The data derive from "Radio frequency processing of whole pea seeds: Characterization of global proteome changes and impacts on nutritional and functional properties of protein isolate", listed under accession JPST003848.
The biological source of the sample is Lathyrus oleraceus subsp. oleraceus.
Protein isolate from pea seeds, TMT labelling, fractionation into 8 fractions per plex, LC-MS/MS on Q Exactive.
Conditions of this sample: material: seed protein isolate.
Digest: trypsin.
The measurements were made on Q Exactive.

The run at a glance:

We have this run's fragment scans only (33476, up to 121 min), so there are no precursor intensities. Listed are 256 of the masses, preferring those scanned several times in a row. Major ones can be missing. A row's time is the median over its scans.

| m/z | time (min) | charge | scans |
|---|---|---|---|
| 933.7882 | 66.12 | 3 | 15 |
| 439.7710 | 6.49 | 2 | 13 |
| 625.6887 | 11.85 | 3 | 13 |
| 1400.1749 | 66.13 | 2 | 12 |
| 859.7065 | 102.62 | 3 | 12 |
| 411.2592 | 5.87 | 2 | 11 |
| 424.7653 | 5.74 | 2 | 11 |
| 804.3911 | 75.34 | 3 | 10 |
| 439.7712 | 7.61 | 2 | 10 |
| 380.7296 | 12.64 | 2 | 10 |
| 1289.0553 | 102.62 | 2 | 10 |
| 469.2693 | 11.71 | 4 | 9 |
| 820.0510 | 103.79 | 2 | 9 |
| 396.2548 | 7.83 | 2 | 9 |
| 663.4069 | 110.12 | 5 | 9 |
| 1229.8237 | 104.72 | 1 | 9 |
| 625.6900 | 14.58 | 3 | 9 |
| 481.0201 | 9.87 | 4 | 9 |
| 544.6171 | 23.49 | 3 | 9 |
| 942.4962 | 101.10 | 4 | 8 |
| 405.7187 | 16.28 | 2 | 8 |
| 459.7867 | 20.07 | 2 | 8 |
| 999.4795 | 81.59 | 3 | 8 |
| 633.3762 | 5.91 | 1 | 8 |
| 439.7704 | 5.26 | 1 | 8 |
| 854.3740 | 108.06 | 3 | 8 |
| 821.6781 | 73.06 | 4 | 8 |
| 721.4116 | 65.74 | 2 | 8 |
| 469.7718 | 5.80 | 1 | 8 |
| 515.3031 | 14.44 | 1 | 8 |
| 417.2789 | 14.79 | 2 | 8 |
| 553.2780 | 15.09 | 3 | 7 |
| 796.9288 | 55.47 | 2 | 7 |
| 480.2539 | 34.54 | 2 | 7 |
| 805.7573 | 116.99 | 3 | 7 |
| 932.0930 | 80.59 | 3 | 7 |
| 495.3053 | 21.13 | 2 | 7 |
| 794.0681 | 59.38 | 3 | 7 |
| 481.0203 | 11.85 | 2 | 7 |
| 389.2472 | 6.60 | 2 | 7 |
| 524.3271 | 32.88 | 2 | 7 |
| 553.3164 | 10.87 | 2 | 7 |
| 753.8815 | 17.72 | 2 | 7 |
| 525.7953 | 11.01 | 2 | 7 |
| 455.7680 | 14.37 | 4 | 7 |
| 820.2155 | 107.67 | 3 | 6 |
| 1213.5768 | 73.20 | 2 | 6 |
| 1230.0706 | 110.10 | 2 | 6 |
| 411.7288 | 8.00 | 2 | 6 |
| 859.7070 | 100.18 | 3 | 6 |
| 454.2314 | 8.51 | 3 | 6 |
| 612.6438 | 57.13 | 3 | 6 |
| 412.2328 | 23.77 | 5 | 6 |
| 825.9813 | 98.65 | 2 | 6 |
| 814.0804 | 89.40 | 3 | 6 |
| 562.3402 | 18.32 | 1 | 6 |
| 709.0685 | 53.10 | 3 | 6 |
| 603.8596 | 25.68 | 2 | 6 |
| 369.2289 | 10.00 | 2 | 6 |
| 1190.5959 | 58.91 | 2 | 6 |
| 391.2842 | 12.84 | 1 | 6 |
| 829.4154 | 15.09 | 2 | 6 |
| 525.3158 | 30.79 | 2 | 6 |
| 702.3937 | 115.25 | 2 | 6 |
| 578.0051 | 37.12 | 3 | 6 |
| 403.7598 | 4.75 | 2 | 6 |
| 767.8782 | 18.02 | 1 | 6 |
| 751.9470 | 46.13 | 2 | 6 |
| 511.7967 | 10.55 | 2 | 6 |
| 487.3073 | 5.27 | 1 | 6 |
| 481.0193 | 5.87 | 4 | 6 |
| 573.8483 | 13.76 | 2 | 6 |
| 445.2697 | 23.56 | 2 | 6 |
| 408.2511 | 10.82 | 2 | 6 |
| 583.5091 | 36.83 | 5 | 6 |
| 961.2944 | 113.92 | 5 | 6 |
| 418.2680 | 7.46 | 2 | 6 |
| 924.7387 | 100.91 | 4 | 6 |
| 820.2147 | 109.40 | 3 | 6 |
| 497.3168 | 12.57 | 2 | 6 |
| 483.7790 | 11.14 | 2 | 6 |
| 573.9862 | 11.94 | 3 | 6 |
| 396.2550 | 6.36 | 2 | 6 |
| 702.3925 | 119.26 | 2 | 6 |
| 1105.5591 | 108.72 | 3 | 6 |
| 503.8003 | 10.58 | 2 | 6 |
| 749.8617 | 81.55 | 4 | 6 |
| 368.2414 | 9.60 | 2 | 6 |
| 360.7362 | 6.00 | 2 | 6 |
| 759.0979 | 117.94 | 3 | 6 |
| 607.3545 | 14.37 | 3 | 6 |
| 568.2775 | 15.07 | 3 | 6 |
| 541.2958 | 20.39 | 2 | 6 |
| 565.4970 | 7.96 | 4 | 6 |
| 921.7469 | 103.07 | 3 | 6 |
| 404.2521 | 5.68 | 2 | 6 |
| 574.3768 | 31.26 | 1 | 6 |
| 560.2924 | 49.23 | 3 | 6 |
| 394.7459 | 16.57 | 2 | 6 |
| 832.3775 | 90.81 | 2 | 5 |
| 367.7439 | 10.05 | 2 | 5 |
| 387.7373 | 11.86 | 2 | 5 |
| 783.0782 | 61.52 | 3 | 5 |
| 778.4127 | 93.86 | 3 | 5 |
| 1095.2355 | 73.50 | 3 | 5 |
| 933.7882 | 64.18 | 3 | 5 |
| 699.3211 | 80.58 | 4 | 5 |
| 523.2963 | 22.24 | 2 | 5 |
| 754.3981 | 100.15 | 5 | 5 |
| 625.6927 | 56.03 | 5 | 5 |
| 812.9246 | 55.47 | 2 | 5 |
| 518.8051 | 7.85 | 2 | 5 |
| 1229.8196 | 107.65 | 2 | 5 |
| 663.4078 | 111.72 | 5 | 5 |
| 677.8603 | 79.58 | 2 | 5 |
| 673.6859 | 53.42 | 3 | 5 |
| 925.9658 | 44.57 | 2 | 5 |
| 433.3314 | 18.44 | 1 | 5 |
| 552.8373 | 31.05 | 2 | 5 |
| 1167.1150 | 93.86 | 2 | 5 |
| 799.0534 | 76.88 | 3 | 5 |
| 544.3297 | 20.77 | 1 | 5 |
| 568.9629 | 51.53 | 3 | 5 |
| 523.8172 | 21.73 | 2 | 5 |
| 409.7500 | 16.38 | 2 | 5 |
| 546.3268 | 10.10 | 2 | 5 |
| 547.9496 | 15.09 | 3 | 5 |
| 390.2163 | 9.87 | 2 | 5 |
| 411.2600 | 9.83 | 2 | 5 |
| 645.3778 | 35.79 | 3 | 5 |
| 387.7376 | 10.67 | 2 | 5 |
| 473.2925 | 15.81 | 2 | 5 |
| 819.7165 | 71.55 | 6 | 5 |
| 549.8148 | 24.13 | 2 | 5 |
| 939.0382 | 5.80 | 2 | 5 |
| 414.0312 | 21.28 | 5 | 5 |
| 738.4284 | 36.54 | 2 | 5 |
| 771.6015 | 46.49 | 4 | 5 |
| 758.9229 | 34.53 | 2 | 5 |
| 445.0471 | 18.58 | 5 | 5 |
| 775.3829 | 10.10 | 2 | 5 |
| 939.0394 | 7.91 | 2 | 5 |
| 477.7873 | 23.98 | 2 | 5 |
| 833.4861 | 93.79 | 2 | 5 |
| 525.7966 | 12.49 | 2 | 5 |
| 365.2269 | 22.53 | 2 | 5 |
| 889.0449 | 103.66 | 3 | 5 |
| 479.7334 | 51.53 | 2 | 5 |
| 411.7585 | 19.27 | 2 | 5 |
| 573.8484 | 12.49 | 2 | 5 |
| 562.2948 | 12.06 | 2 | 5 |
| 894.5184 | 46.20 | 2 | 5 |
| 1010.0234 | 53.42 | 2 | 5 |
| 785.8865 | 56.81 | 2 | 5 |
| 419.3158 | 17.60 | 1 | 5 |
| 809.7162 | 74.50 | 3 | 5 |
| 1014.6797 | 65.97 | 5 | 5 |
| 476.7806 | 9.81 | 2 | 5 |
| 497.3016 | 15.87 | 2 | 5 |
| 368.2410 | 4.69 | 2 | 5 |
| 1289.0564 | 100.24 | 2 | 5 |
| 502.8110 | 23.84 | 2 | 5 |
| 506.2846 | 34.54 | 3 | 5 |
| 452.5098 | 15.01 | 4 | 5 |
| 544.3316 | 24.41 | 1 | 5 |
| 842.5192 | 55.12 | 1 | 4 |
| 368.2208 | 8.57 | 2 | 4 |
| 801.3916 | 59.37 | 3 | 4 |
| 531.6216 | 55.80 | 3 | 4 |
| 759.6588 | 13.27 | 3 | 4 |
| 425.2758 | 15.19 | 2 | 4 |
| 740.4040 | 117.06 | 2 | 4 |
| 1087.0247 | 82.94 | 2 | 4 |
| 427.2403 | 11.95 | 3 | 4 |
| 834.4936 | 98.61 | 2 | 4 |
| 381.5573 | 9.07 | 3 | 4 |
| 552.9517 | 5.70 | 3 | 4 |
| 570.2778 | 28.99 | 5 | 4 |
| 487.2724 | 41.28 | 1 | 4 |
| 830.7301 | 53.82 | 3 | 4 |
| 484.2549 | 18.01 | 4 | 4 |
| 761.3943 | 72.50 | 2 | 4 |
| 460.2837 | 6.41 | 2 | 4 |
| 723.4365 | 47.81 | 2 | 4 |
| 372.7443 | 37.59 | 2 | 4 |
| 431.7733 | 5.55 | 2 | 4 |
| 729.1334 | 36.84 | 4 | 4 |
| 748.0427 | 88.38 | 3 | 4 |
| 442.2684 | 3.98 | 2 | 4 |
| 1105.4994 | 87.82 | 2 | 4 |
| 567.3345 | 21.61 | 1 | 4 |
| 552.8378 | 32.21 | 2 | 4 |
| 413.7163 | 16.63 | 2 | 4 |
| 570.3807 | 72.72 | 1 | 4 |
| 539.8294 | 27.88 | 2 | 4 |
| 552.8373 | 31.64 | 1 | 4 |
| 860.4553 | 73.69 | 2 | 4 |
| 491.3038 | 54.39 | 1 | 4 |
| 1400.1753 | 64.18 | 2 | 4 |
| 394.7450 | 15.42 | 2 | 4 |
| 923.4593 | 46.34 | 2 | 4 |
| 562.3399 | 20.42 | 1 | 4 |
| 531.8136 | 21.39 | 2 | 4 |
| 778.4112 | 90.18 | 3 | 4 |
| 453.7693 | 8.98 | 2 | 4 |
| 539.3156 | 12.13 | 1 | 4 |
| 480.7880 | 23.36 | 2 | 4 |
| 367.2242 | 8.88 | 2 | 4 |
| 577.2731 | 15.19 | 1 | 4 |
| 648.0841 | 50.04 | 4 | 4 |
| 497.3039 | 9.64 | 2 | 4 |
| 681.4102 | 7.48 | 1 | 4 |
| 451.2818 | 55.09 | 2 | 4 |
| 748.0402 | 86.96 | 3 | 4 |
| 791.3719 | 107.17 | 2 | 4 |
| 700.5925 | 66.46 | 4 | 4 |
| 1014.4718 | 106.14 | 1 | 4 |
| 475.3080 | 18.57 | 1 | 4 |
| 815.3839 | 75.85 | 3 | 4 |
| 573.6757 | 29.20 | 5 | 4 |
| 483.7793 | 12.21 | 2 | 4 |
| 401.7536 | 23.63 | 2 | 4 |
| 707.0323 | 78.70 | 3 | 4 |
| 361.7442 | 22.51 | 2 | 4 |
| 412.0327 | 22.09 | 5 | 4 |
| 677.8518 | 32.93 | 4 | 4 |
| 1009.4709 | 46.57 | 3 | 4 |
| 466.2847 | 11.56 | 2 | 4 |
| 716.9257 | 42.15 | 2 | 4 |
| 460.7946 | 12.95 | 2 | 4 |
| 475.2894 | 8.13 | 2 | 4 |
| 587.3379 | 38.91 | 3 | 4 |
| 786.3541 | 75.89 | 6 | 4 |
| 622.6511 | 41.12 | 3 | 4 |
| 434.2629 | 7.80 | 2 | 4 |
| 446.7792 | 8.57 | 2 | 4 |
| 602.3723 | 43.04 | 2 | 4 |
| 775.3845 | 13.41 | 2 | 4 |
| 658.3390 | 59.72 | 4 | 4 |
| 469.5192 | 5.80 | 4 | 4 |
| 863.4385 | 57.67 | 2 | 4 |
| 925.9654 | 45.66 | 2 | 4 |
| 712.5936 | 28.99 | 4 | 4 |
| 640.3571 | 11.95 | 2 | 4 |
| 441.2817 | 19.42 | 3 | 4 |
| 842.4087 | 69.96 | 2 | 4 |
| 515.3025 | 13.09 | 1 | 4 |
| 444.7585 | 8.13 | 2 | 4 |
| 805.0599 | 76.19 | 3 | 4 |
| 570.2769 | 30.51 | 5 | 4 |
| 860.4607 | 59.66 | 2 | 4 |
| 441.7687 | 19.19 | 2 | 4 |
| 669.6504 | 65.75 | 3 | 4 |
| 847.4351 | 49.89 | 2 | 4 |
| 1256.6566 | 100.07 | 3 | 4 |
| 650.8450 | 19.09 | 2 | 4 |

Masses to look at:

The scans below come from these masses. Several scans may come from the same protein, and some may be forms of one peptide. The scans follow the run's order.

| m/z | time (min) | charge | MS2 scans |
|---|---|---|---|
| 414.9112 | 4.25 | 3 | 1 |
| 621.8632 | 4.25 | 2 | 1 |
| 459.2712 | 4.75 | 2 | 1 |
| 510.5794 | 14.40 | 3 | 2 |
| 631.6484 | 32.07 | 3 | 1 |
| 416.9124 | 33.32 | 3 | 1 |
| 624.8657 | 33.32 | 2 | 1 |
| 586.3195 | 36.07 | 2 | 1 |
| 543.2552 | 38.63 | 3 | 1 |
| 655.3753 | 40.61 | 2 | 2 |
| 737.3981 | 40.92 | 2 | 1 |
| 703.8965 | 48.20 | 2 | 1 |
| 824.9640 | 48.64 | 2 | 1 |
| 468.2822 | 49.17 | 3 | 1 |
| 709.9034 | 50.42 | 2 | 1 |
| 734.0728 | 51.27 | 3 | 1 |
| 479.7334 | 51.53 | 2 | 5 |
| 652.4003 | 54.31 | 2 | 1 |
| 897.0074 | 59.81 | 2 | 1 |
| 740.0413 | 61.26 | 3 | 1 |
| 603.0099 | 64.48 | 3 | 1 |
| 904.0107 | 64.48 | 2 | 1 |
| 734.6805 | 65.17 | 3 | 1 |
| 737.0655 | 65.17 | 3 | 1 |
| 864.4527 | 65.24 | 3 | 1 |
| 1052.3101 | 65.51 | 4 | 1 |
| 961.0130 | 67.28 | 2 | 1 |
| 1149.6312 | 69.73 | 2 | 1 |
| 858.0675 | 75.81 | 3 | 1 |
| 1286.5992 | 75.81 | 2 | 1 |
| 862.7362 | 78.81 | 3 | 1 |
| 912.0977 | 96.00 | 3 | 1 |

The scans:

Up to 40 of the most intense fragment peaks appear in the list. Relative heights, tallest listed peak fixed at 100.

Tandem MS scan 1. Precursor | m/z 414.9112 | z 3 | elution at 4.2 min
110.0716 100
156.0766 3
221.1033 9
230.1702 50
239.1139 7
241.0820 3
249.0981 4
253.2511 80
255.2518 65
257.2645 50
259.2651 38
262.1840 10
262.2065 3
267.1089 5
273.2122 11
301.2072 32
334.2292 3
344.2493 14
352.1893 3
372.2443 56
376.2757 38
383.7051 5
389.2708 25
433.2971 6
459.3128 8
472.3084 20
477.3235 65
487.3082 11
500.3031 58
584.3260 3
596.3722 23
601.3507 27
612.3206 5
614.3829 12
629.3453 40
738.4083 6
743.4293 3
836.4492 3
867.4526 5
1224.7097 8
Candidate: (tmt)-AAQEHTK(tmt)
Confidence: almost certain
From: Hsp70-Hsp90 organizing protein 2 (KIW84_025240, A0A9D4YIN8)
Identified fragments:
mz,ion
376.2757,y1
477.3235,y2
614.3829,y3
743.4293,y4
301.2072,b1
372.2443,b2
500.3031,b3
629.3453,b4
383.7051,b5++
867.4526,b6
459.3128,y2-H2O
596.3722,y3-H2O
612.3206,b4-NH3
273.2122,a1
344.2493,a2
472.3084,a3
601.3507,a4
221.1033,int. HT-H2O
239.1139,int. HT
249.0981,int. EH-H2O
267.1089,int. EH
110.0716,immonium H
230.1702,cleaved tag

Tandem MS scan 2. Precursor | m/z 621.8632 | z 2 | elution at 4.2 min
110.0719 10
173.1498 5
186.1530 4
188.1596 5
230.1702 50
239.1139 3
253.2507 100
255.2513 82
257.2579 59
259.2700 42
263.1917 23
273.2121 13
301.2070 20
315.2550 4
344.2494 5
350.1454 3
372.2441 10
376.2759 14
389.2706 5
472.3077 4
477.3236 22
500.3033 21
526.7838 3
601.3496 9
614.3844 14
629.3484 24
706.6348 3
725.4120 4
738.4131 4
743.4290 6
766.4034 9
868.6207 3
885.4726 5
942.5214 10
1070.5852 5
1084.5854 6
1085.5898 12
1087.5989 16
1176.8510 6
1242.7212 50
The same neutral mass as scan 1, at another charge and at about the same time. The peaks in common include that scan's b1, b2, b3, b4, y1, y2, y3 and y4.
Candidate: (tmt)-AAQEHTK(tmt)
Confidence: almost certain
From: Hsp70-Hsp90 organizing protein 2 (KIW84_025240, A0A9D4YIN8)
Identified fragments:
mz,ion
376.2759,y1
477.3236,y2
614.3844,y3
743.4290,y4
942.5214,y6
301.2070,b1
372.2441,b2
500.3033,b3
629.3484,b4
766.4034,b5
725.4120,y4-H2O
273.2121,a1
344.2494,a2
472.3077,a3
601.3496,a4
738.4131,a5
1242.7212,p
110.0719,immonium H
230.1702,cleaved tag

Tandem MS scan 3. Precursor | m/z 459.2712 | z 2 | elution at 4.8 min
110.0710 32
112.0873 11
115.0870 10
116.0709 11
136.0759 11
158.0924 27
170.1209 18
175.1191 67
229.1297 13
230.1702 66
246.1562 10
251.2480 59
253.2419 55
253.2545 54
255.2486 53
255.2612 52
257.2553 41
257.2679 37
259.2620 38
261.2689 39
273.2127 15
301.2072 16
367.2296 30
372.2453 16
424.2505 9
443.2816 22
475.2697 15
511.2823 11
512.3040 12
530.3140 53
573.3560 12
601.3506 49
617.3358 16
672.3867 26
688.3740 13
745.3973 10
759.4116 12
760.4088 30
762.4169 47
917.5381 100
Candidate: (tmt)-AAASAAAR
Confidence: almost certain
From: Hsp70-Hsp90 organizing protein 2 (KIW84_025240, A0A9D4YIN8)
Identified fragments:
mz,ion
175.1191,y1
246.1562,y2
617.3358,y7
301.2072,b1
372.2453,b2
443.2816,b3
530.3140,b4
601.3506,b5
672.3867,b6
158.0924,y1-NH3
229.1297,y2-NH3
512.3040,b4-H2O
273.2127,a1
573.3560,a5
917.5381,p
112.0873,immonium R-NH3
230.1702,cleaved tag

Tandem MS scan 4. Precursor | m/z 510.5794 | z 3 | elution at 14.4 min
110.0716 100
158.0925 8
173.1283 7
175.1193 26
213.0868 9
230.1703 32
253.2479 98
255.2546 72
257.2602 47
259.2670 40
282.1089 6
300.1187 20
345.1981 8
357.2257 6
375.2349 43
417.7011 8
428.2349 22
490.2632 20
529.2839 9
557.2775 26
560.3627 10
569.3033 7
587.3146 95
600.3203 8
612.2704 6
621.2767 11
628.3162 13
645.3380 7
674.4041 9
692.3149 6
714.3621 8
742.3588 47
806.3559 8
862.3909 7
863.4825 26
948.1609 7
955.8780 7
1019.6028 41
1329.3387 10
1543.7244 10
Candidate: (tmt)-M(ox)DEANHPDSIR
Confidence: almost certain
From: Probable aquaporin TIP-type (KIW84_061473, A0A9D4W353)
Identified fragments:
mz,ion
175.1193,y1
375.2349,y3
490.2632,y4
587.3146,y5
621.2767,b3
692.3149,b4
806.3559,b5
158.0925,y1-NH3
357.2257,y3-H2O
569.3033,y5-H2O
428.2349,b2-CH4SO
557.2775,b3-CH4SO
628.3162,b4-CH4SO
742.3588,b5-CH4SO
282.1089,int. PDS-H2O
300.1187,int. PDS
110.0716,immonium H
230.1703,cleaved tag

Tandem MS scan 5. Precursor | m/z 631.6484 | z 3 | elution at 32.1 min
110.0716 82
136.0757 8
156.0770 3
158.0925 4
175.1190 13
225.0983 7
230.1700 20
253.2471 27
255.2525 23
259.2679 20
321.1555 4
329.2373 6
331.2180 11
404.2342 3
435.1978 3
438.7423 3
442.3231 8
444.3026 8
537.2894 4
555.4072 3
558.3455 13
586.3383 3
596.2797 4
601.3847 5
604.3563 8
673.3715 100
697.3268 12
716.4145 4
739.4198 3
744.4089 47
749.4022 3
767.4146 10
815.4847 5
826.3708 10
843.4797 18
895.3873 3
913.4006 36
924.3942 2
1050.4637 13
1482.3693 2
Candidate: (tmt)-TLNDAVHSETSGNYR
Confidence: almost certain
From: Annexin (KIW84_010728, A0A9D5BE94)
Identified fragments:
mz,ion
175.1190,y1
596.2797,y5
697.3268,y6
826.3708,y7
913.4006,y8
1050.4637,y9
331.2180,b1
444.3026,b2
558.3455,b3
673.3715,b4
744.4089,b5
843.4797,b6
158.0925,y1-NH3
321.1555,y2-NH3
435.1978,y3-NH3
895.3873,y8-H2O
716.4145,a5
815.4847,a6
225.0983,int. HS
110.0716,immonium H
136.0757,immonium Y
230.1700,cleaved tag

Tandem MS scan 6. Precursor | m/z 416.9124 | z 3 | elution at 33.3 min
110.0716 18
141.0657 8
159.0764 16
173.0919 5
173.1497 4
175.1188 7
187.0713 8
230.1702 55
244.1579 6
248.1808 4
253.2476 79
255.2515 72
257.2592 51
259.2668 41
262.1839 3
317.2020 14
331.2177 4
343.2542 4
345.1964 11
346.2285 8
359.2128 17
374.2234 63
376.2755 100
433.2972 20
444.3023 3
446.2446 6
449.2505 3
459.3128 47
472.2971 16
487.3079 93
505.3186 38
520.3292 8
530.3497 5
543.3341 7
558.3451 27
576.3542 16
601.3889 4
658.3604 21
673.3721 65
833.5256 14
Candidate: (tmt)-SGLADAEK(tmt)
Confidence: almost certain
From: Hsp70-Hsp90 organizing protein 2 (KIW84_025240, A0A9D4YIN8)
Identified fragments:
mz,ion
376.2755,y1
505.3186,y2
576.3542,y3
317.2020,b1
374.2234,b2
487.3079,b3
558.3451,b4
673.3721,b5
244.1579,y2-H2O++
346.2285,a2
459.3128,a3
530.3497,a4
159.0764,int. AD-CO
187.0713,int. AD
230.1702,cleaved tag

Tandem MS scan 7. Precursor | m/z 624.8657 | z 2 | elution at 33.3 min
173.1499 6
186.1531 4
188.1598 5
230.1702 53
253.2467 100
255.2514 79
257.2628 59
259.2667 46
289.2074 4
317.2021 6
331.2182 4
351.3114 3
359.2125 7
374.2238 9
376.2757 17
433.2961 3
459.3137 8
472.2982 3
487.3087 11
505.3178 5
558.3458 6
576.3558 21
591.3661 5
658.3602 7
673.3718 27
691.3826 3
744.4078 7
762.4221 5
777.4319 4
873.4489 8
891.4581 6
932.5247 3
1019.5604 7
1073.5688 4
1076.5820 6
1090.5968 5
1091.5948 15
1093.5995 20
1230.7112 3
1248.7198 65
The same neutral mass as scan 6, at another charge and at about the same time. Recurring here: scan 6's b1, b2, b3, b4, b5, y1, y2 and y3.
Candidate: (tmt)-SGLADAEK(tmt)
Confidence: almost certain
From: Hsp70-Hsp90 organizing protein 2 (KIW84_025240, A0A9D4YIN8)
Identified fragments:
mz,ion
376.2757,y1
505.3178,y2
576.3558,y3
691.3826,y4
762.4221,y5
932.5247,y7
317.2021,b1
374.2238,b2
487.3087,b3
558.3458,b4
673.3718,b5
744.4078,b6
873.4489,b7
289.2074,a1
459.3137,a3
1248.7198,p
230.1702,cleaved tag

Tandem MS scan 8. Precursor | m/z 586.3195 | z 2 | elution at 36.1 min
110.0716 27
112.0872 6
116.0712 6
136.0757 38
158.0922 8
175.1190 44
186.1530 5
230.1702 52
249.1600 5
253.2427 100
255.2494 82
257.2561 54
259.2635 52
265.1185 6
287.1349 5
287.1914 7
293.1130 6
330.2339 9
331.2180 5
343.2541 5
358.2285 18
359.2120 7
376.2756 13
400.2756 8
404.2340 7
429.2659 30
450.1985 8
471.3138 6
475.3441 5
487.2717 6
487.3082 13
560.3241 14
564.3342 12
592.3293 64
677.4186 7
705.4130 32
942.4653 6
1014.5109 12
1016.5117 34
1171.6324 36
Candidate: (tmt)-GAAYLYER
Confidence: almost certain
From: HVA22-like protein (KIW84_051737, A0A9D4WKT4)
Identified fragments:
mz,ion
175.1190,y1
287.1914,b1
358.2285,b2
429.2659,b3
592.3293,b4
705.4130,b5
158.0922,y1-NH3
287.1349,y2-NH3
450.1985,y3-NH3
330.2339,a2
564.3342,a4
677.4186,a5
1171.6324,p
112.0872,immonium R-NH3
136.0757,immonium Y
230.1702,cleaved tag

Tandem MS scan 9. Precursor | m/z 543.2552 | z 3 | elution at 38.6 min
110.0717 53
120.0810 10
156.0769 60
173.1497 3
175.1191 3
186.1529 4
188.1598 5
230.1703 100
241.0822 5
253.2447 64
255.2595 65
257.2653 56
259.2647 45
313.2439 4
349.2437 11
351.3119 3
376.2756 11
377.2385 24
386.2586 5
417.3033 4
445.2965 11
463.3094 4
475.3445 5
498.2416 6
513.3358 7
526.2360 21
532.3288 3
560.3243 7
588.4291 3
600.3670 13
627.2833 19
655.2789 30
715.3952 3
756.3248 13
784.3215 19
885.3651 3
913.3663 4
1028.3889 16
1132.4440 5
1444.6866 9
Candidate: [+229.1629]-FC[+45.9877]EEEDSK[+229.1629]H
Confidence: highly likely
From: Glycine cleavage system H protein (KIW84_073349, A0A9D4ZVG3)
Identified fragments:
mz,ion
156.0769,y1
513.3358,y2
600.3670,y3
715.3952,y4
377.2385,b1
526.2360,b2
655.2789,b3
784.3215,b4
913.3663,b5
1028.3889,b6
349.2437,a1
498.2416,a2
627.2833,a3
756.3248,a4
885.3651,a5
417.3033,int. SK[+229.1629]-CO
445.2965,int. SK[+229.1629]
560.3243,int. DSK[+229.1629]
110.0717,immonium H
120.0810,immonium F
230.1703,cleaved tag

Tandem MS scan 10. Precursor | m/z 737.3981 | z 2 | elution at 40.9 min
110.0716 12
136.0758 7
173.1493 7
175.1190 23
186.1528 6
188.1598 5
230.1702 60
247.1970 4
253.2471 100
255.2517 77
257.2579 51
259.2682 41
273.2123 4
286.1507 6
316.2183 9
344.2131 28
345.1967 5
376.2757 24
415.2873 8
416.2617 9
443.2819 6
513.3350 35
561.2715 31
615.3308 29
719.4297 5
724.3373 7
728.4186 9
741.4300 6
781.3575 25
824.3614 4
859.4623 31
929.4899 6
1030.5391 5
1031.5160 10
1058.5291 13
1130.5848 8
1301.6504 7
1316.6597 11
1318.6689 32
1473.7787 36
Candidate: (tmt)-NVGDLSGGELQR
Confidence: almost certain
From: ABC transporter E member 2 (KIW84_076911, A0A9D5A1X5)
Identified fragments:
mz,ion
175.1190,y1
416.2617,y3
859.4623,y8
1031.5160,y10
1130.5848,y11
344.2131,b1
443.2819,b2
615.3308,b4
728.4186,b5
929.4899,b8
1058.5291,b9
286.1507,y2-NH3
316.2183,a1
415.2873,a2
1030.5391,a9
1473.7787,p
230.1702,cleaved tag

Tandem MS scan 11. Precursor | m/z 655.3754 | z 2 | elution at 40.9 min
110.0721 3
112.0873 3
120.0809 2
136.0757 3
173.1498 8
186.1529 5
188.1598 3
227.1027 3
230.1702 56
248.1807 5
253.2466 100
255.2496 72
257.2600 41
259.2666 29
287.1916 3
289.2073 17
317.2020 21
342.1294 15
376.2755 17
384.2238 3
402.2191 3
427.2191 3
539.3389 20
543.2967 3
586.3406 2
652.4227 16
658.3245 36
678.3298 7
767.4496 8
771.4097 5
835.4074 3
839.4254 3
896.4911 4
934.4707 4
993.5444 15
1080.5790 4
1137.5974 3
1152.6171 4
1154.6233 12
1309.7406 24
Candidate: (tmt)-SPEDIYK(tmt)
Confidence: almost certain
From: 26S proteasome non-ATPase regulatory subunit 2 homolog (KIW84_073756, A0A9D4VQC8)
Identified fragments:
mz,ion
376.2755,y1
539.3389,y2
652.4227,y3
767.4496,y4
896.4911,y5
993.5444,y6
317.2020,b1
543.2967,b3
658.3245,b4
771.4097,b5
934.4707,b6
289.2073,a1
1309.7406,p
342.1294,int. PED
136.0757,immonium Y
230.1702,cleaved tag

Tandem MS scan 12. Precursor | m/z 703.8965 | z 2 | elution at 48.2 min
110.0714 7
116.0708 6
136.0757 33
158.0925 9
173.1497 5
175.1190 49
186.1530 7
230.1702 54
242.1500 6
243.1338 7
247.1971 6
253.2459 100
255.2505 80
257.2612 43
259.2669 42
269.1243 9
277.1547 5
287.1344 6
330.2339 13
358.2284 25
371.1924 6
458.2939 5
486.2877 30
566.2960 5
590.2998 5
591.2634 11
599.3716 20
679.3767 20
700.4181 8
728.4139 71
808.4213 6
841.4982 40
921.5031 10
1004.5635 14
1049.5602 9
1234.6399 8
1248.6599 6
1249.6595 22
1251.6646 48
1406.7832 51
Candidate: (tmt)-QQLELYVER
Confidence: almost certain
From: 26S proteasome non-ATPase regulatory subunit 2 homolog (KIW84_073756, A0A9D4VQC8)
Identified fragments:
mz,ion
175.1190,y1
566.2960,y4
679.3767,y5
808.4213,y6
921.5031,y7
1049.5602,y8
358.2284,b1
486.2877,b2
599.3716,b3
728.4139,b4
841.4982,b5
1004.5635,b6
158.0925,y1-NH3
287.1344,y2-NH3
330.2339,a1
458.2939,a2
700.4181,a4
1406.7832,p
242.1500,int. QL
243.1338,int. LE
277.1547,int. LY
371.1924,int. QLE
136.0757,immonium Y
230.1702,cleaved tag

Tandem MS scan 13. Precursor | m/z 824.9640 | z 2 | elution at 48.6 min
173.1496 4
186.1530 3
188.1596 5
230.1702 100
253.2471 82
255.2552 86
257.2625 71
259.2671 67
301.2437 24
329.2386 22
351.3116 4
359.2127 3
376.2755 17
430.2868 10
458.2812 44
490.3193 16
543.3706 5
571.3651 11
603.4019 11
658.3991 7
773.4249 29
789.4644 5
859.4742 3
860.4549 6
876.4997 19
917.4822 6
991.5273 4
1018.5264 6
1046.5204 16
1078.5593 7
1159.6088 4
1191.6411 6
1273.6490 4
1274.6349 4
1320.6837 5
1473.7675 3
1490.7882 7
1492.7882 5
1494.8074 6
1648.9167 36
Candidate: (tmt)-VELSDSGELNK(tmt)
Confidence: almost certain
From: Glycine cleavage system H protein (KIW84_073349, A0A9D4ZVG3)
Identified fragments:
mz,ion
376.2755,y1
490.3193,y2
603.4019,y3
789.4644,y5
876.4997,y6
991.5273,y7
1078.5593,y8
1191.6411,y9
1320.6837,y10
329.2386,b1
458.2812,b2
571.3651,b3
658.3991,b4
773.4249,b5
860.4549,b6
917.4822,b7
1046.5204,b8
1159.6088,b9
1273.6490,b10
859.4742,y6-NH3
301.2437,a1
430.2868,a2
543.3706,a3
1018.5264,a8
1648.9167,p
230.1702,cleaved tag

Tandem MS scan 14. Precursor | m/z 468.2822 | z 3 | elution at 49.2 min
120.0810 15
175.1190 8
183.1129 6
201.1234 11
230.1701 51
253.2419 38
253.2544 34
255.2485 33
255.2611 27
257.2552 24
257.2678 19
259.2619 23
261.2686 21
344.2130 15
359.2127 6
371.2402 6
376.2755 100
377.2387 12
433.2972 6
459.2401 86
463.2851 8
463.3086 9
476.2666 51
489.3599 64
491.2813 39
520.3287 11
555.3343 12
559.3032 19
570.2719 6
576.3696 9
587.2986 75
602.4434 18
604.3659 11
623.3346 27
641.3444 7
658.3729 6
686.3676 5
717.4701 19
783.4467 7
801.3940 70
Candidate: (tmt)-NDQVDLLK(tmt)
Confidence: almost certain
From: Single-stranded DNA binding protein Ssb-like OB fold domain-containing protein (KIW84_043703, A0A9D4XED1)
Identified fragments:
mz,ion
376.2755,y1
489.3599,y2
602.4434,y3
717.4701,y4
344.2130,b1
459.2401,b2
587.2986,b3
686.3676,b4
801.3940,b5
570.2719,b3-NH3
559.3032,a3
658.3729,a4
230.1701,cleaved tag

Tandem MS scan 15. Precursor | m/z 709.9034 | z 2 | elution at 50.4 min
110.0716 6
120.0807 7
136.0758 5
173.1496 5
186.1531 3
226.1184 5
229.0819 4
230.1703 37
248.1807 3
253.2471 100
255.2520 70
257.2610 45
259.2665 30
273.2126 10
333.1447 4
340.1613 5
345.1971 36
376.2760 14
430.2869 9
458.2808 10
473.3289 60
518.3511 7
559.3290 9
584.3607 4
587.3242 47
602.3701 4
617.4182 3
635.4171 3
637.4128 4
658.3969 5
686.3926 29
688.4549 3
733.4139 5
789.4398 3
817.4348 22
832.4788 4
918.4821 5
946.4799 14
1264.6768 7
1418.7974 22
Candidate: (tmt)-DIEVMEPK(tmt)
Confidence: almost certain
From: 26S proteasome non-ATPase regulatory subunit 2 homolog (KIW84_073756, A0A9D4VQC8)
Identified fragments:
mz,ion
376.2760,y1
473.3289,y2
602.3701,y3
733.4139,y4
832.4788,y5
345.1971,b1
458.2808,b2
587.3242,b3
686.3926,b4
817.4348,b5
946.4799,b6
584.3607,y3-H2O
430.2869,a2
559.3290,a3
658.3969,a4
789.4398,a5
918.4821,a6
1418.7974,p
230.1703,cleaved tag

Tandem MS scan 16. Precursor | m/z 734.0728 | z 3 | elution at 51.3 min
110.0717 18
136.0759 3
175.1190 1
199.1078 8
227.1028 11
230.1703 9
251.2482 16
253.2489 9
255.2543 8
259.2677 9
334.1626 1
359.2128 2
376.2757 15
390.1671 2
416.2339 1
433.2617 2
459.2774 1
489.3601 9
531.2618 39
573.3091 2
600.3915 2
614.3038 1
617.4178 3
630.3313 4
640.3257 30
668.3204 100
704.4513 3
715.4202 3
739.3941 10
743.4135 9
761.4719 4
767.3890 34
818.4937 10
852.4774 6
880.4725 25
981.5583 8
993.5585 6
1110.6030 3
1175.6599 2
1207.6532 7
Candidate: (tmt)-EGDHVLLPEYGGSQIK(tmt)
Confidence: almost certain
From: Protein groES (KIW84_073325, A0A9D4VQW3)
Identified fragments:
mz,ion
376.2757,y1
489.3601,y2
617.4178,y3
704.4513,y4
761.4719,y5
818.4937,y6
981.5583,y7
1110.6030,y8
1207.6532,y9
359.2128,b1
416.2339,b2
531.2618,b3
668.3204,b4
767.3890,b5
880.4725,b6
993.5585,b7
600.3915,y3-NH3
640.3257,a4
739.3941,a5
852.4774,a6
199.1078,int. PE-CO
227.1028,int. PE
390.1671,int. PEY
110.0717,immonium H
136.0759,immonium Y
230.1703,cleaved tag

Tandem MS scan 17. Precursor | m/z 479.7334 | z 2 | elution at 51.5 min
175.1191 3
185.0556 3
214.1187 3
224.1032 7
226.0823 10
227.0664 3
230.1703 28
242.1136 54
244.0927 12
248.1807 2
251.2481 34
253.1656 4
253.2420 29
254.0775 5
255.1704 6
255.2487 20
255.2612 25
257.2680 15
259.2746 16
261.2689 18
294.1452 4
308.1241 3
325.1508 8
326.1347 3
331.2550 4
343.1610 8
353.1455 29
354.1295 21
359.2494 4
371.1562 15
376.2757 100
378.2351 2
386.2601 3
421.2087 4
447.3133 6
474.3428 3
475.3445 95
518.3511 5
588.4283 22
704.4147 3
Candidate: not identified

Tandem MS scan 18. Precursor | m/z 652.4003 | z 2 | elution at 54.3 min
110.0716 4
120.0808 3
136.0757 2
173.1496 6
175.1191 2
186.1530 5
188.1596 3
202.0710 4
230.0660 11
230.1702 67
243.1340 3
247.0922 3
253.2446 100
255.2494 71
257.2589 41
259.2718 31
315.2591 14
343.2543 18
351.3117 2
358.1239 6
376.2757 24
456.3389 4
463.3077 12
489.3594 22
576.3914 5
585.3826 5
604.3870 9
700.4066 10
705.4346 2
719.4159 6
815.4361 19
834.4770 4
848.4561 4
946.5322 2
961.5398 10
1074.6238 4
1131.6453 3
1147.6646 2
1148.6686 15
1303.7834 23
Candidate: (tmt)-ILEDDLK(tmt)
Confidence: more likely than not
Alternatives: (tmt)-ILEDDIK(tmt) - less likely
The sequence fits with Ile and with Leu.
From: ABC transporter E member 2 (KIW84_076911, A0A9D5A1X5)
Identified fragments, taking the likeliest candidate:
mz,ion
376.2757,y1
489.3594,y2
604.3870,y3
719.4159,y4
848.4561,y5
961.5398,y6
343.2543,b1
456.3389,b2
585.3826,b3
700.4066,b4
815.4361,b5
315.2591,a1
1303.7834,p
230.1702,cleaved tag

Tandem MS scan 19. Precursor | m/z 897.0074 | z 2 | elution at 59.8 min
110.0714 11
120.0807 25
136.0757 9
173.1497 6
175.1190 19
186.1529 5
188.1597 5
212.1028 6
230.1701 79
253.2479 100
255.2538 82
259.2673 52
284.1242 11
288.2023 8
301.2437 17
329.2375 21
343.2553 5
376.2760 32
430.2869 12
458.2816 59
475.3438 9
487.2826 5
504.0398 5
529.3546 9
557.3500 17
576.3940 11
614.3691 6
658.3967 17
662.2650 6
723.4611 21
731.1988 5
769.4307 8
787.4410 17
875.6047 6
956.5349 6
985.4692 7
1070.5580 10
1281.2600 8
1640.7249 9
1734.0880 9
Candidate: (tmt)-VEVTEPADFTVK(tmt)
Confidence: almost certain
From: Single-stranded DNA binding protein Ssb-like OB fold domain-containing protein (KIW84_043703, A0A9D4XED1)
Identified fragments:
mz,ion
376.2760,y1
475.3438,y2
576.3940,y3
723.4611,y4
329.2375,b1
458.2816,b2
557.3500,b3
658.3967,b4
787.4410,b5
1070.5580,b8
769.4307,b5-H2O
301.2437,a1
430.2869,a2
529.3546,a3
284.1242,int. PAD
120.0807,immonium F
230.1701,cleaved tag

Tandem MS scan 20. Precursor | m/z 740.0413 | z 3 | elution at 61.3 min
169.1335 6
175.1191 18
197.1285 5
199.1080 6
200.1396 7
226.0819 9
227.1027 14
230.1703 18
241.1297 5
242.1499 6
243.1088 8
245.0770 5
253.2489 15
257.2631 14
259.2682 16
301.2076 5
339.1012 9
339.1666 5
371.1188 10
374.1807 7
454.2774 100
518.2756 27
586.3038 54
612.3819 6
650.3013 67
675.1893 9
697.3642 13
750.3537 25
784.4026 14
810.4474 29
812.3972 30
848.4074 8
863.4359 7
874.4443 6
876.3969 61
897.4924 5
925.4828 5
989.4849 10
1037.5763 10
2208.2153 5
Candidate: (tmt)-AM(ox)SDPEIQNILQDPVM(ox)R
Confidence: highly likely
From: Hsp70-Hsp90 organizing protein 2 (KIW84_025240, A0A9D4YIN8)
Identified fragments:
mz,ion
175.1191,y1
518.2756,y4
874.4443,y7
301.2076,b1
650.3013,b4
876.3969,b6
989.4849,b7
454.2774,y4-CH4SO
697.3642,y6-CH4SO
810.4474,y7-CH4SO
1037.5763,y9-CH4SO
586.3038,b4-CH4SO
812.3972,b6-CH4SO
925.4828,b7-CH4SO
848.4074,a6
230.1703,cleaved tag

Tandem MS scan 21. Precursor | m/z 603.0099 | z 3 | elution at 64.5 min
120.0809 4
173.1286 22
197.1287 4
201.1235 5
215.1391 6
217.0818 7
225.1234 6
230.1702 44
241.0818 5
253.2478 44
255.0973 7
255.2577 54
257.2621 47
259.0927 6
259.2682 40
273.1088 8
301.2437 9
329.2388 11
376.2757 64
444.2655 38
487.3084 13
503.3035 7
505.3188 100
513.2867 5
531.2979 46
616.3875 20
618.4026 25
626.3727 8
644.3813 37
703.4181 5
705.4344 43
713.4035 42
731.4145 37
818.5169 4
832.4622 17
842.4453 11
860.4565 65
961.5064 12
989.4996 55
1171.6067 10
Candidate: (tmt)-VDSLSEELSIEK(tmt)
Confidence: almost certain
From: GrpE protein homolog (KIW84_032845, A0A9D4XVC0)
Identified fragments:
mz,ion
376.2757,y1
505.3188,y2
618.4026,y3
705.4344,y4
818.5169,y5
329.2388,b1
444.2655,b2
531.2979,b3
644.3813,b4
731.4145,b5
860.4565,b6
989.4996,b7
487.3084,y2-H2O
513.2867,b3-H2O
626.3727,b4-H2O
713.4035,b5-H2O
842.4453,b6-H2O
1171.6067,b9-H2O
301.2437,a1
503.3035,a3
616.3875,a4
703.4181,a5
832.4622,a6
961.5064,a7
173.1286,int. SL-CO
201.1235,int. SL
217.0818,int. SE
241.0818,int. EE-H2O
259.0927,int. EE
230.1702,cleaved tag

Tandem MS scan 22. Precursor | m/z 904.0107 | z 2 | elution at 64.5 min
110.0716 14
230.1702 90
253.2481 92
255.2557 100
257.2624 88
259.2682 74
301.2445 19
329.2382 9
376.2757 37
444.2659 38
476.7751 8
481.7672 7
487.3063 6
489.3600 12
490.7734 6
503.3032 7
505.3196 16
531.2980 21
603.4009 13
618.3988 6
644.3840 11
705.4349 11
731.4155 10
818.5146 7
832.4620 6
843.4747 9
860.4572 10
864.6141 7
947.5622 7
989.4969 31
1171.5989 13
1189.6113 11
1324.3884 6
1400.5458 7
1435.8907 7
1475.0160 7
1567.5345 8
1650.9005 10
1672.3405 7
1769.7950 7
Same neutral mass as scan 21, in a different charge state and at about the same time. Recurring here: that scan's b5, b6, b7, y1, y2, y3, y4 and y5.
Candidate: (tmt)-VDSLSEELSIEK(tmt)
Confidence: almost certain
From: GrpE protein homolog (KIW84_032845, A0A9D4XVC0)
Identified fragments:
mz,ion
376.2757,y1
505.3196,y2
618.3988,y3
705.4349,y4
818.5146,y5
947.5622,y6
329.2382,b1
444.2659,b2
531.2980,b3
644.3840,b4
731.4155,b5
860.4572,b6
989.4969,b7
1189.6113,b9
487.3063,y2-H2O
1171.5989,b9-H2O
301.2445,a1
503.3032,a3
832.4620,a6
230.1702,cleaved tag

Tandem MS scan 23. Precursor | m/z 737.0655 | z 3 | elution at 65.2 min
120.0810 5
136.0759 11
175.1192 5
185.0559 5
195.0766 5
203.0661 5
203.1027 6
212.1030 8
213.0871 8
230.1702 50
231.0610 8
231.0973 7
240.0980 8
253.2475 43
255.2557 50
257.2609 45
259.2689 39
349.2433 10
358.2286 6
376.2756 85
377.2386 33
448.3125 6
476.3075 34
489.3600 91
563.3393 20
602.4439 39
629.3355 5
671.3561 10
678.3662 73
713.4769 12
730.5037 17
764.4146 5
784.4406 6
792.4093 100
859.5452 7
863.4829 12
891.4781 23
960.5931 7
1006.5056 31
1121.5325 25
Candidate: (tmt)-FVSDNVDDQTEQLLK(tmt)
Confidence: almost certain
From: Uncharacterized protein (KIW84_020303, A0A9D5B3X0)
Identified fragments:
mz,ion
376.2756,y1
489.3600,y2
602.4439,y3
730.5037,y4
859.5452,y5
960.5931,y6
377.2386,b1
476.3075,b2
563.3393,b3
678.3662,b4
792.4093,b5
891.4781,b6
1006.5056,b7
1121.5325,b8
713.4769,y4-NH3
349.2433,a1
448.3125,a2
764.4146,a5
863.4829,a6
185.0559,int. SD-H2O
203.0661,int. SD
203.1027,int. TE-CO
213.0871,int. TE-H2O
231.0610,int. DD
231.0973,int. TE
120.0810,immonium F
230.1702,cleaved tag

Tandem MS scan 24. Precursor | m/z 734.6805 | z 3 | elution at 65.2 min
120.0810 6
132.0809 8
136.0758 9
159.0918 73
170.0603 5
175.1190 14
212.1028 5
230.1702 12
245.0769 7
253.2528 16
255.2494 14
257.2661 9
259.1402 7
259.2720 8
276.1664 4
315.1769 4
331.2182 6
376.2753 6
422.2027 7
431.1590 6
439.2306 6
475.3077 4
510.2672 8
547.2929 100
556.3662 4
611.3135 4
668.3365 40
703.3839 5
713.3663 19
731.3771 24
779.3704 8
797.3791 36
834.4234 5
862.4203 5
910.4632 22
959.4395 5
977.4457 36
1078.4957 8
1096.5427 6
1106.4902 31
Candidate: (tmt)-TTDPSMDEWLEGTAYTR
Confidence: almost certain
From: Translocon-associated protein subunit alpha (KIW84_050079, A0A9D4WGH5)
Identified fragments:
mz,ion
175.1190,y1
276.1664,y2
439.2306,y3
510.2672,y4
611.3135,y5
668.3365,y6
797.3791,y7
910.4632,y8
1096.5427,y9
331.2182,b1
547.2929,b3
731.3771,b5
862.4203,b6
977.4457,b7
1106.4902,b8
259.1402,y2-NH3
422.2027,y3-NH3
779.3704,y7-H2O
713.3663,b5-H2O
959.4395,b7-H2O
703.3839,a5
834.4234,a6
1078.4957,a8
245.0769,int. DE
431.1590,int. DEW
136.0758,immonium Y
159.0918,immonium W
230.1702,cleaved tag

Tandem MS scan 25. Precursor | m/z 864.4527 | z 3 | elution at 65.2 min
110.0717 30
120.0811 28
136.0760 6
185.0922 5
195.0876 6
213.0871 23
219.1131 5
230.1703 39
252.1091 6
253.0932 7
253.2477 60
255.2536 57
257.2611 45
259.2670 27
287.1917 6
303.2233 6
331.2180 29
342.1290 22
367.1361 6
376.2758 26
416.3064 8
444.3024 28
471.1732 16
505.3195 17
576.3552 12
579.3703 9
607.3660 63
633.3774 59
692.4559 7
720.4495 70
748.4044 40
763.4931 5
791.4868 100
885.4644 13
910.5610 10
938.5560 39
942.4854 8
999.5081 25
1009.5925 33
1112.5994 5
Candidate: (tmt)-TIYLAFAPDEEIGGHDGAEK(tmt)
Confidence: almost certain
From: N-acyl-aliphatic-L-amino acid amidohydrolase (KIW84_063188, A0A9D5A6G7)
Identified fragments:
mz,ion
376.2758,y1
505.3195,y2
576.3552,y3
633.3774,y4
748.4044,y5
885.4644,y6
942.4854,y7
999.5081,y8
1112.5994,y9
331.2180,b1
444.3024,b2
607.3660,b3
720.4495,b4
791.4868,b5
938.5560,b6
1009.5925,b7
303.2233,a1
416.3064,a2
579.3703,a3
692.4559,a4
763.4931,a5
910.5610,a6
185.0922,int. PD-CO
195.0876,int. GH
213.0871,int. PD
219.1131,int. AF
252.1091,int. GGH
253.0932,int. HD
342.1290,int. PDE
367.1361,int. GGHD
471.1732,int. PDEE
110.0717,immonium H
120.0811,immonium F
136.0760,immonium Y
230.1703,cleaved tag

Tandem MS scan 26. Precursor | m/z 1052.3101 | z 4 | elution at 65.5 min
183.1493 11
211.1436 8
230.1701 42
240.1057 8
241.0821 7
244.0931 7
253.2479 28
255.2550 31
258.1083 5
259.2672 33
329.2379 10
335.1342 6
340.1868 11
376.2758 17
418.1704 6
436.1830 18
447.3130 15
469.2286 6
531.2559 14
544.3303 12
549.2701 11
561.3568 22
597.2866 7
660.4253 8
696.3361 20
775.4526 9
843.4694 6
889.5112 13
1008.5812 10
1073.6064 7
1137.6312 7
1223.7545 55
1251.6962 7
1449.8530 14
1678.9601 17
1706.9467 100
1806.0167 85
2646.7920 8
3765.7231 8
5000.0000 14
Candidate: (tmt)-VSAGPGPAK(tmt)PEQEVPLEEQVTNEITEENDVNAK(tmt)
Confidence: highly likely
From: GrpE protein homolog (KIW84_032845, A0A9D4XVC0)
Identified fragments:
mz,ion
376.2758,y1
447.3130,y2
561.3568,y3
660.4253,y4
775.4526,y5
329.2379,b1
544.3303,b4
1223.7545,b9
1449.8530,b11
1706.9467,b13
1806.0167,b14
1008.5812,b16++
1137.6312,b18++
1678.9601,a13
183.1493,int. PL-CO
211.1436,int. PL
244.0931,int. NE
258.1083,int. EQ
340.1868,int. PLE
469.2286,int. PLEE
597.2866,int. PLEEQ
230.1701,cleaved tag

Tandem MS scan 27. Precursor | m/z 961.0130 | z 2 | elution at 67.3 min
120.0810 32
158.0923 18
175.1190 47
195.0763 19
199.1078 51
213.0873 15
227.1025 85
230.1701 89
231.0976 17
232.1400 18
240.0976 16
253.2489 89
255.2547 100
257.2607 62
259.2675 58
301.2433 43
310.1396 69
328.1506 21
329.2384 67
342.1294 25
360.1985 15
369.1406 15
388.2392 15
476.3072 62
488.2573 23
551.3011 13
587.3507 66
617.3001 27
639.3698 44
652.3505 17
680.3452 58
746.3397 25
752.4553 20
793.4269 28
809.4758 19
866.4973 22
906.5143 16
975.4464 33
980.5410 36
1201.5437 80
Candidate: (tmt)-GTYEIISPEDIGLER
Confidence: almost certain
From: 2-isopropylmalate synthase (KIW84_066511, A0A9D5ABN5)
Identified fragments:
mz,ion
175.1190,y1
587.3507,y5
388.2392,b2
551.3011,b3
680.3452,b4
793.4269,b5
906.5143,b6
158.0923,y1-NH3
652.3505,a4
230.1701,cleaved tag

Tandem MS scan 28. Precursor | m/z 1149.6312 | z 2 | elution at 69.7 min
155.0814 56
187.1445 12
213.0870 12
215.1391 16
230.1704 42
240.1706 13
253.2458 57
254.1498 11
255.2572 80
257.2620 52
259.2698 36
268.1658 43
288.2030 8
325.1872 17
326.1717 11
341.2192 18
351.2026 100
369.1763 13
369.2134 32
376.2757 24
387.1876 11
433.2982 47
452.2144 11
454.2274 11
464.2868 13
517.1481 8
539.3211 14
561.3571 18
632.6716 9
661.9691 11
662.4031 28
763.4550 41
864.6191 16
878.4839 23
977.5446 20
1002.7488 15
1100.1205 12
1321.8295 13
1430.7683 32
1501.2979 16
Candidate: no confident match

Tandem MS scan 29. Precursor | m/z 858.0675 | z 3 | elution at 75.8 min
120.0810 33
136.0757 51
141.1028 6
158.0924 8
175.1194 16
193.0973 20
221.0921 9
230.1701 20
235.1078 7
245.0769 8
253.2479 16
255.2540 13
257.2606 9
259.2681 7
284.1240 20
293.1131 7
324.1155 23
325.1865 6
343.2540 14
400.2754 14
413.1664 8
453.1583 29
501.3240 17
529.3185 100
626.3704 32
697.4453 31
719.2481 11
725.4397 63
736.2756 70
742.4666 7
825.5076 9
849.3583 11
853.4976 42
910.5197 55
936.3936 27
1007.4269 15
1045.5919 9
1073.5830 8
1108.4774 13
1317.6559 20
Candidate: [+229.1629]-LGEPVQGYEDFTASLPADEC[+45.9877]R
Confidence: highly likely
From: Actin-depolymerizing factor 2 (KIW84_014675, A0A9D5BNR1)
Identified fragments:
mz,ion
175.1194,y1
324.1155,y2
453.1583,y3
736.2756,y6
849.3583,y7
936.3936,y8
1007.4269,y9
1108.4774,y10
343.2540,b1
400.2754,b2
529.3185,b3
626.3704,b4
725.4397,b5
853.4976,b6
910.5197,b7
1073.5830,b8
1317.6559,b10
158.0924,y1-NH3
719.2481,y6-NH3
501.3240,a3
697.4453,a5
825.5076,a6
1045.5919,a8
193.0973,int. GY-CO
221.0921,int. GY
245.0769,int. ED
284.1240,int. GEP
293.1131,int. YE
325.1865,int. PVQ
413.1664,int. PADE
120.0810,immonium F
136.0757,immonium Y
230.1701,cleaved tag

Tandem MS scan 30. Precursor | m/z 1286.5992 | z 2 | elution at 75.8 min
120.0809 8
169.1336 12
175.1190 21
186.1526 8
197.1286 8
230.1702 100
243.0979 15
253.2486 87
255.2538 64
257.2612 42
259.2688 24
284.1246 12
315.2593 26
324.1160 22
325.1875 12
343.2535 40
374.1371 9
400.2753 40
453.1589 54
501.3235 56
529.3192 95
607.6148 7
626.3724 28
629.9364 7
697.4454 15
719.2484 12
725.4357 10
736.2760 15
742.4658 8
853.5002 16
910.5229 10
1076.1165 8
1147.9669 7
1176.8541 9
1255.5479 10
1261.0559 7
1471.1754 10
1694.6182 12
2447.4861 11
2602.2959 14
The same neutral mass as scan 29, in a different charge state and at about the same time. The peaks in common include scan 29's b4, b5, b6, b7, y1, y2, y3 and y6.
Candidate: [+229.1629]-LGEPVQGYEDFTASLPADEC[+45.9877]R
Confidence: highly likely
From: Actin-depolymerizing factor 2 (KIW84_014675, A0A9D5BNR1)
Identified fragments:
mz,ion
175.1190,y1
324.1160,y2
453.1589,y3
736.2760,y6
1255.5479,y11
343.2535,b1
400.2753,b2
529.3192,b3
626.3724,b4
725.4357,b5
853.5002,b6
910.5229,b7
719.2484,y6-NH3
315.2593,a1
501.3235,a3
697.4454,a5
169.1336,int. PV-CO
197.1286,int. PV
284.1246,int. GEP
325.1875,int. PVQ
120.0809,immonium F
230.1702,cleaved tag

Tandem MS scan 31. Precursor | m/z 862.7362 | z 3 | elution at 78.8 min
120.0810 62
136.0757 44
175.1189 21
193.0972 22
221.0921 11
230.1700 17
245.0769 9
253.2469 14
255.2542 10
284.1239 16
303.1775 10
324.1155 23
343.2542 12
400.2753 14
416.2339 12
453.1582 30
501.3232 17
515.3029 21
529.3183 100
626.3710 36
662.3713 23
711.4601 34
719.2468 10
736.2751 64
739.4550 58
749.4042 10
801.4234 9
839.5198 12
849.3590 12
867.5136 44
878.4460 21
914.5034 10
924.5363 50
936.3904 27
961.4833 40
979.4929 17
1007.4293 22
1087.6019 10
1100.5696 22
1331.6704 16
Candidate: unidentified

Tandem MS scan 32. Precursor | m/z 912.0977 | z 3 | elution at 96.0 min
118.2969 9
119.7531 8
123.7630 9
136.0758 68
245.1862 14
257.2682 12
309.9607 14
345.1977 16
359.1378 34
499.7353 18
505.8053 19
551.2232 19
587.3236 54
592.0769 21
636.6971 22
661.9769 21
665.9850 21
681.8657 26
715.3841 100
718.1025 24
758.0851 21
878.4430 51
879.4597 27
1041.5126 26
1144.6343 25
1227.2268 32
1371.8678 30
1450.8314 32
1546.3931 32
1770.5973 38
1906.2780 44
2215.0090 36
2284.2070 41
Candidate: (tmt)-DIEQYYSTQIDEM(ox)PMNIGDLI with an M+1 precursor
Confidence: less likely
Alternatives: (tmt)-DIEQYYSTQIDEM(ox)PMN(deam)IGDLI - less likely; (tmt)-DIEQYYSTQIDEMPM(ox)NIGDLI with an M+1 precursor - less likely; (tmt)-DIEQYYSTQIDEMP(ox)MNIGDLI with an M+1 precursor - less likely
From: RNA helicase (KIW84_014160, A0A9D5BMF1)
Identified fragments, taking the likeliest candidate:
mz,ion
245.1862,y2
345.1977,b1
587.3236,b3
715.3841,b4
878.4430,b5
1041.5126,b6
136.0758,immonium Y

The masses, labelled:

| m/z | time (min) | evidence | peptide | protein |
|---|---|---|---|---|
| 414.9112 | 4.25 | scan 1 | (tmt)-AAQEHTK(tmt) | Hsp70-Hsp90 organizing protein 2 (A0A9D4YIN8) |
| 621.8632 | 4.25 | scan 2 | (tmt)-AAQEHTK(tmt) | Hsp70-Hsp90 organizing protein 2 (A0A9D4YIN8) |
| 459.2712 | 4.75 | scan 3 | (tmt)-AAASAAAR | Hsp70-Hsp90 organizing protein 2 (A0A9D4YIN8) |
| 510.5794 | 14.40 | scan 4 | (tmt)-M(ox)DEANHPDSIR | Probable aquaporin TIP-type (A0A9D4W353) |
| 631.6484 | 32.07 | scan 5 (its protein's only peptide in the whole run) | (tmt)-TLNDAVHSETSGNYR | Annexin (A0A9D5BE94) (rests on one peptide) |
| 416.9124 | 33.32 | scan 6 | (tmt)-SGLADAEK(tmt) | Hsp70-Hsp90 organizing protein 2 (A0A9D4YIN8) |
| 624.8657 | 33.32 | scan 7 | (tmt)-SGLADAEK(tmt) | Hsp70-Hsp90 organizing protein 2 (A0A9D4YIN8) |
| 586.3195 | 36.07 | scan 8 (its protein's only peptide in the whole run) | (tmt)-GAAYLYER | HVA22-like protein (A0A9D4WKT4) (rests on one peptide) |
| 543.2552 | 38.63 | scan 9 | [+229.1629]-FC[+45.9877]EEEDSK[+229.1629]H | Glycine cleavage system H protein (A0A9D4ZVG3) |
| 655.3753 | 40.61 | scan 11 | (tmt)-SPEDIYK(tmt) | 26S proteasome non-ATPase regulatory subunit 2 homolog (A0A9D4VQC8) |
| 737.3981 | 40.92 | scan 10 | (tmt)-NVGDLSGGELQR | ABC transporter E member 2 (A0A9D5A1X5) |
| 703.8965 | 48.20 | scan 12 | (tmt)-QQLELYVER | 26S proteasome non-ATPase regulatory subunit 2 homolog (A0A9D4VQC8) |
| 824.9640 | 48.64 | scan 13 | (tmt)-VELSDSGELNK(tmt) | Glycine cleavage system H protein (A0A9D4ZVG3) |
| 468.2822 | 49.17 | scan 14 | (tmt)-NDQVDLLK(tmt) | Single-stranded DNA binding protein Ssb-like OB fold domain-containing protein (A0A9D4XED1) |
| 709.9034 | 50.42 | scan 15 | (tmt)-DIEVMEPK(tmt) | 26S proteasome non-ATPase regulatory subunit 2 homolog (A0A9D4VQC8) |
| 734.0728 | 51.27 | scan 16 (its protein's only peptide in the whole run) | (tmt)-EGDHVLLPEYGGSQIK(tmt) | Protein groES (A0A9D4VQW3) (rests on one peptide) |
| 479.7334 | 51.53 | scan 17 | no label | - |
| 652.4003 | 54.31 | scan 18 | (tmt)-ILEDDLK(tmt) (I or L uncertain) | ABC transporter E member 2 (A0A9D5A1X5) |
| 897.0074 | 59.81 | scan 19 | (tmt)-VEVTEPADFTVK(tmt) | Single-stranded DNA binding protein Ssb-like OB fold domain-containing protein (A0A9D4XED1) |
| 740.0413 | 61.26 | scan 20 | (tmt)-AM(ox)SDPEIQNILQDPVM(ox)R | Hsp70-Hsp90 organizing protein 2 (A0A9D4YIN8) |
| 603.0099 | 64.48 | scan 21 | (tmt)-VDSLSEELSIEK(tmt) | GrpE protein homolog (A0A9D4XVC0) |
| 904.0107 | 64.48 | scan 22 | (tmt)-VDSLSEELSIEK(tmt) | GrpE protein homolog (A0A9D4XVC0) |
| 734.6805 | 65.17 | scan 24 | (tmt)-TTDPSMDEWLEGTAYTR | Translocon-associated protein subunit alpha (A0A9D4WGH5) |
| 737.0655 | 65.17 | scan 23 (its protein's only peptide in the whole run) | (tmt)-FVSDNVDDQTEQLLK(tmt) | Uncharacterized protein (A0A9D5B3X0) (rests on one peptide) |
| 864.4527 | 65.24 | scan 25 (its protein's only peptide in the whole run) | (tmt)-TIYLAFAPDEEIGGHDGAEK(tmt) | N-acyl-aliphatic-L-amino acid amidohydrolase (A0A9D5A6G7) (rests on one peptide) |
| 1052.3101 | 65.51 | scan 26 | (tmt)-VSAGPGPAK(tmt)PEQEVPLEEQVTNEITEENDVNAK(tmt) | GrpE protein homolog (A0A9D4XVC0) |
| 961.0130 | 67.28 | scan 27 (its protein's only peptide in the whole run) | (tmt)-GTYEIISPEDIGLER | 2-isopropylmalate synthase (A0A9D5ABN5) (rests on one peptide) |
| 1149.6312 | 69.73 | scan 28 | no label | - |
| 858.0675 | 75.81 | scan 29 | [+229.1629]-LGEPVQGYEDFTASLPADEC[+45.9877]R | Actin-depolymerizing factor 2 (A0A9D5BNR1) |
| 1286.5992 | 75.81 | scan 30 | [+229.1629]-LGEPVQGYEDFTASLPADEC[+45.9877]R | Actin-depolymerizing factor 2 (A0A9D5BNR1) |
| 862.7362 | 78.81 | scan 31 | no label | - |
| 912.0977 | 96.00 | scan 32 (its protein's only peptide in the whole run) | (tmt)-DIEQYYSTQIDEM(ox)PMNIGDLI with an M+1 precursor (modification uncertain) | RNA helicase (A0A9D5BMF1) (rests on one peptide) |

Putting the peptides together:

- Scans 1, 2, 3, 6, 7 and 20: 4 peptides of Hsp70-Hsp90 organizing protein 2 (KIW84_025240, A0A9D4YIN8). These scans cover residues 108-123, 526-542 and 554-560 of its 580 residues.
- Scans 9 and 13: 2 peptides of Glycine cleavage system H protein (KIW84_073349, A0A9D4ZVG3). These scans cover residues 127-137 and 147-155 of its 155 residues.
- Scans 10 and 18: 2 peptides of ABC transporter E member 2 (KIW84_076911, A0A9D5A1X5). These scans cover residues 159-165 and 213-224 of its 606 residues.
- Scans 11, 12 and 15: 3 peptides of 26S proteasome non-ATPase regulatory subunit 2 homolog (KIW84_073756, A0A9D4VQC8). These scans cover residues 42-50 and 329-343 of its 886 residues.
- Scans 14 and 19: 2 peptides of Single-stranded DNA binding protein Ssb-like OB fold domain-containing protein (KIW84_043703, A0A9D4XED1). These scans cover residues 72-79 and 108-119 of its 136 residues.
- Scans 21, 22 and 26: 2 peptides of GrpE protein homolog (KIW84_032845, A0A9D4XVC0). These scans cover residues 149-160 and 293-325 of its 329 residues.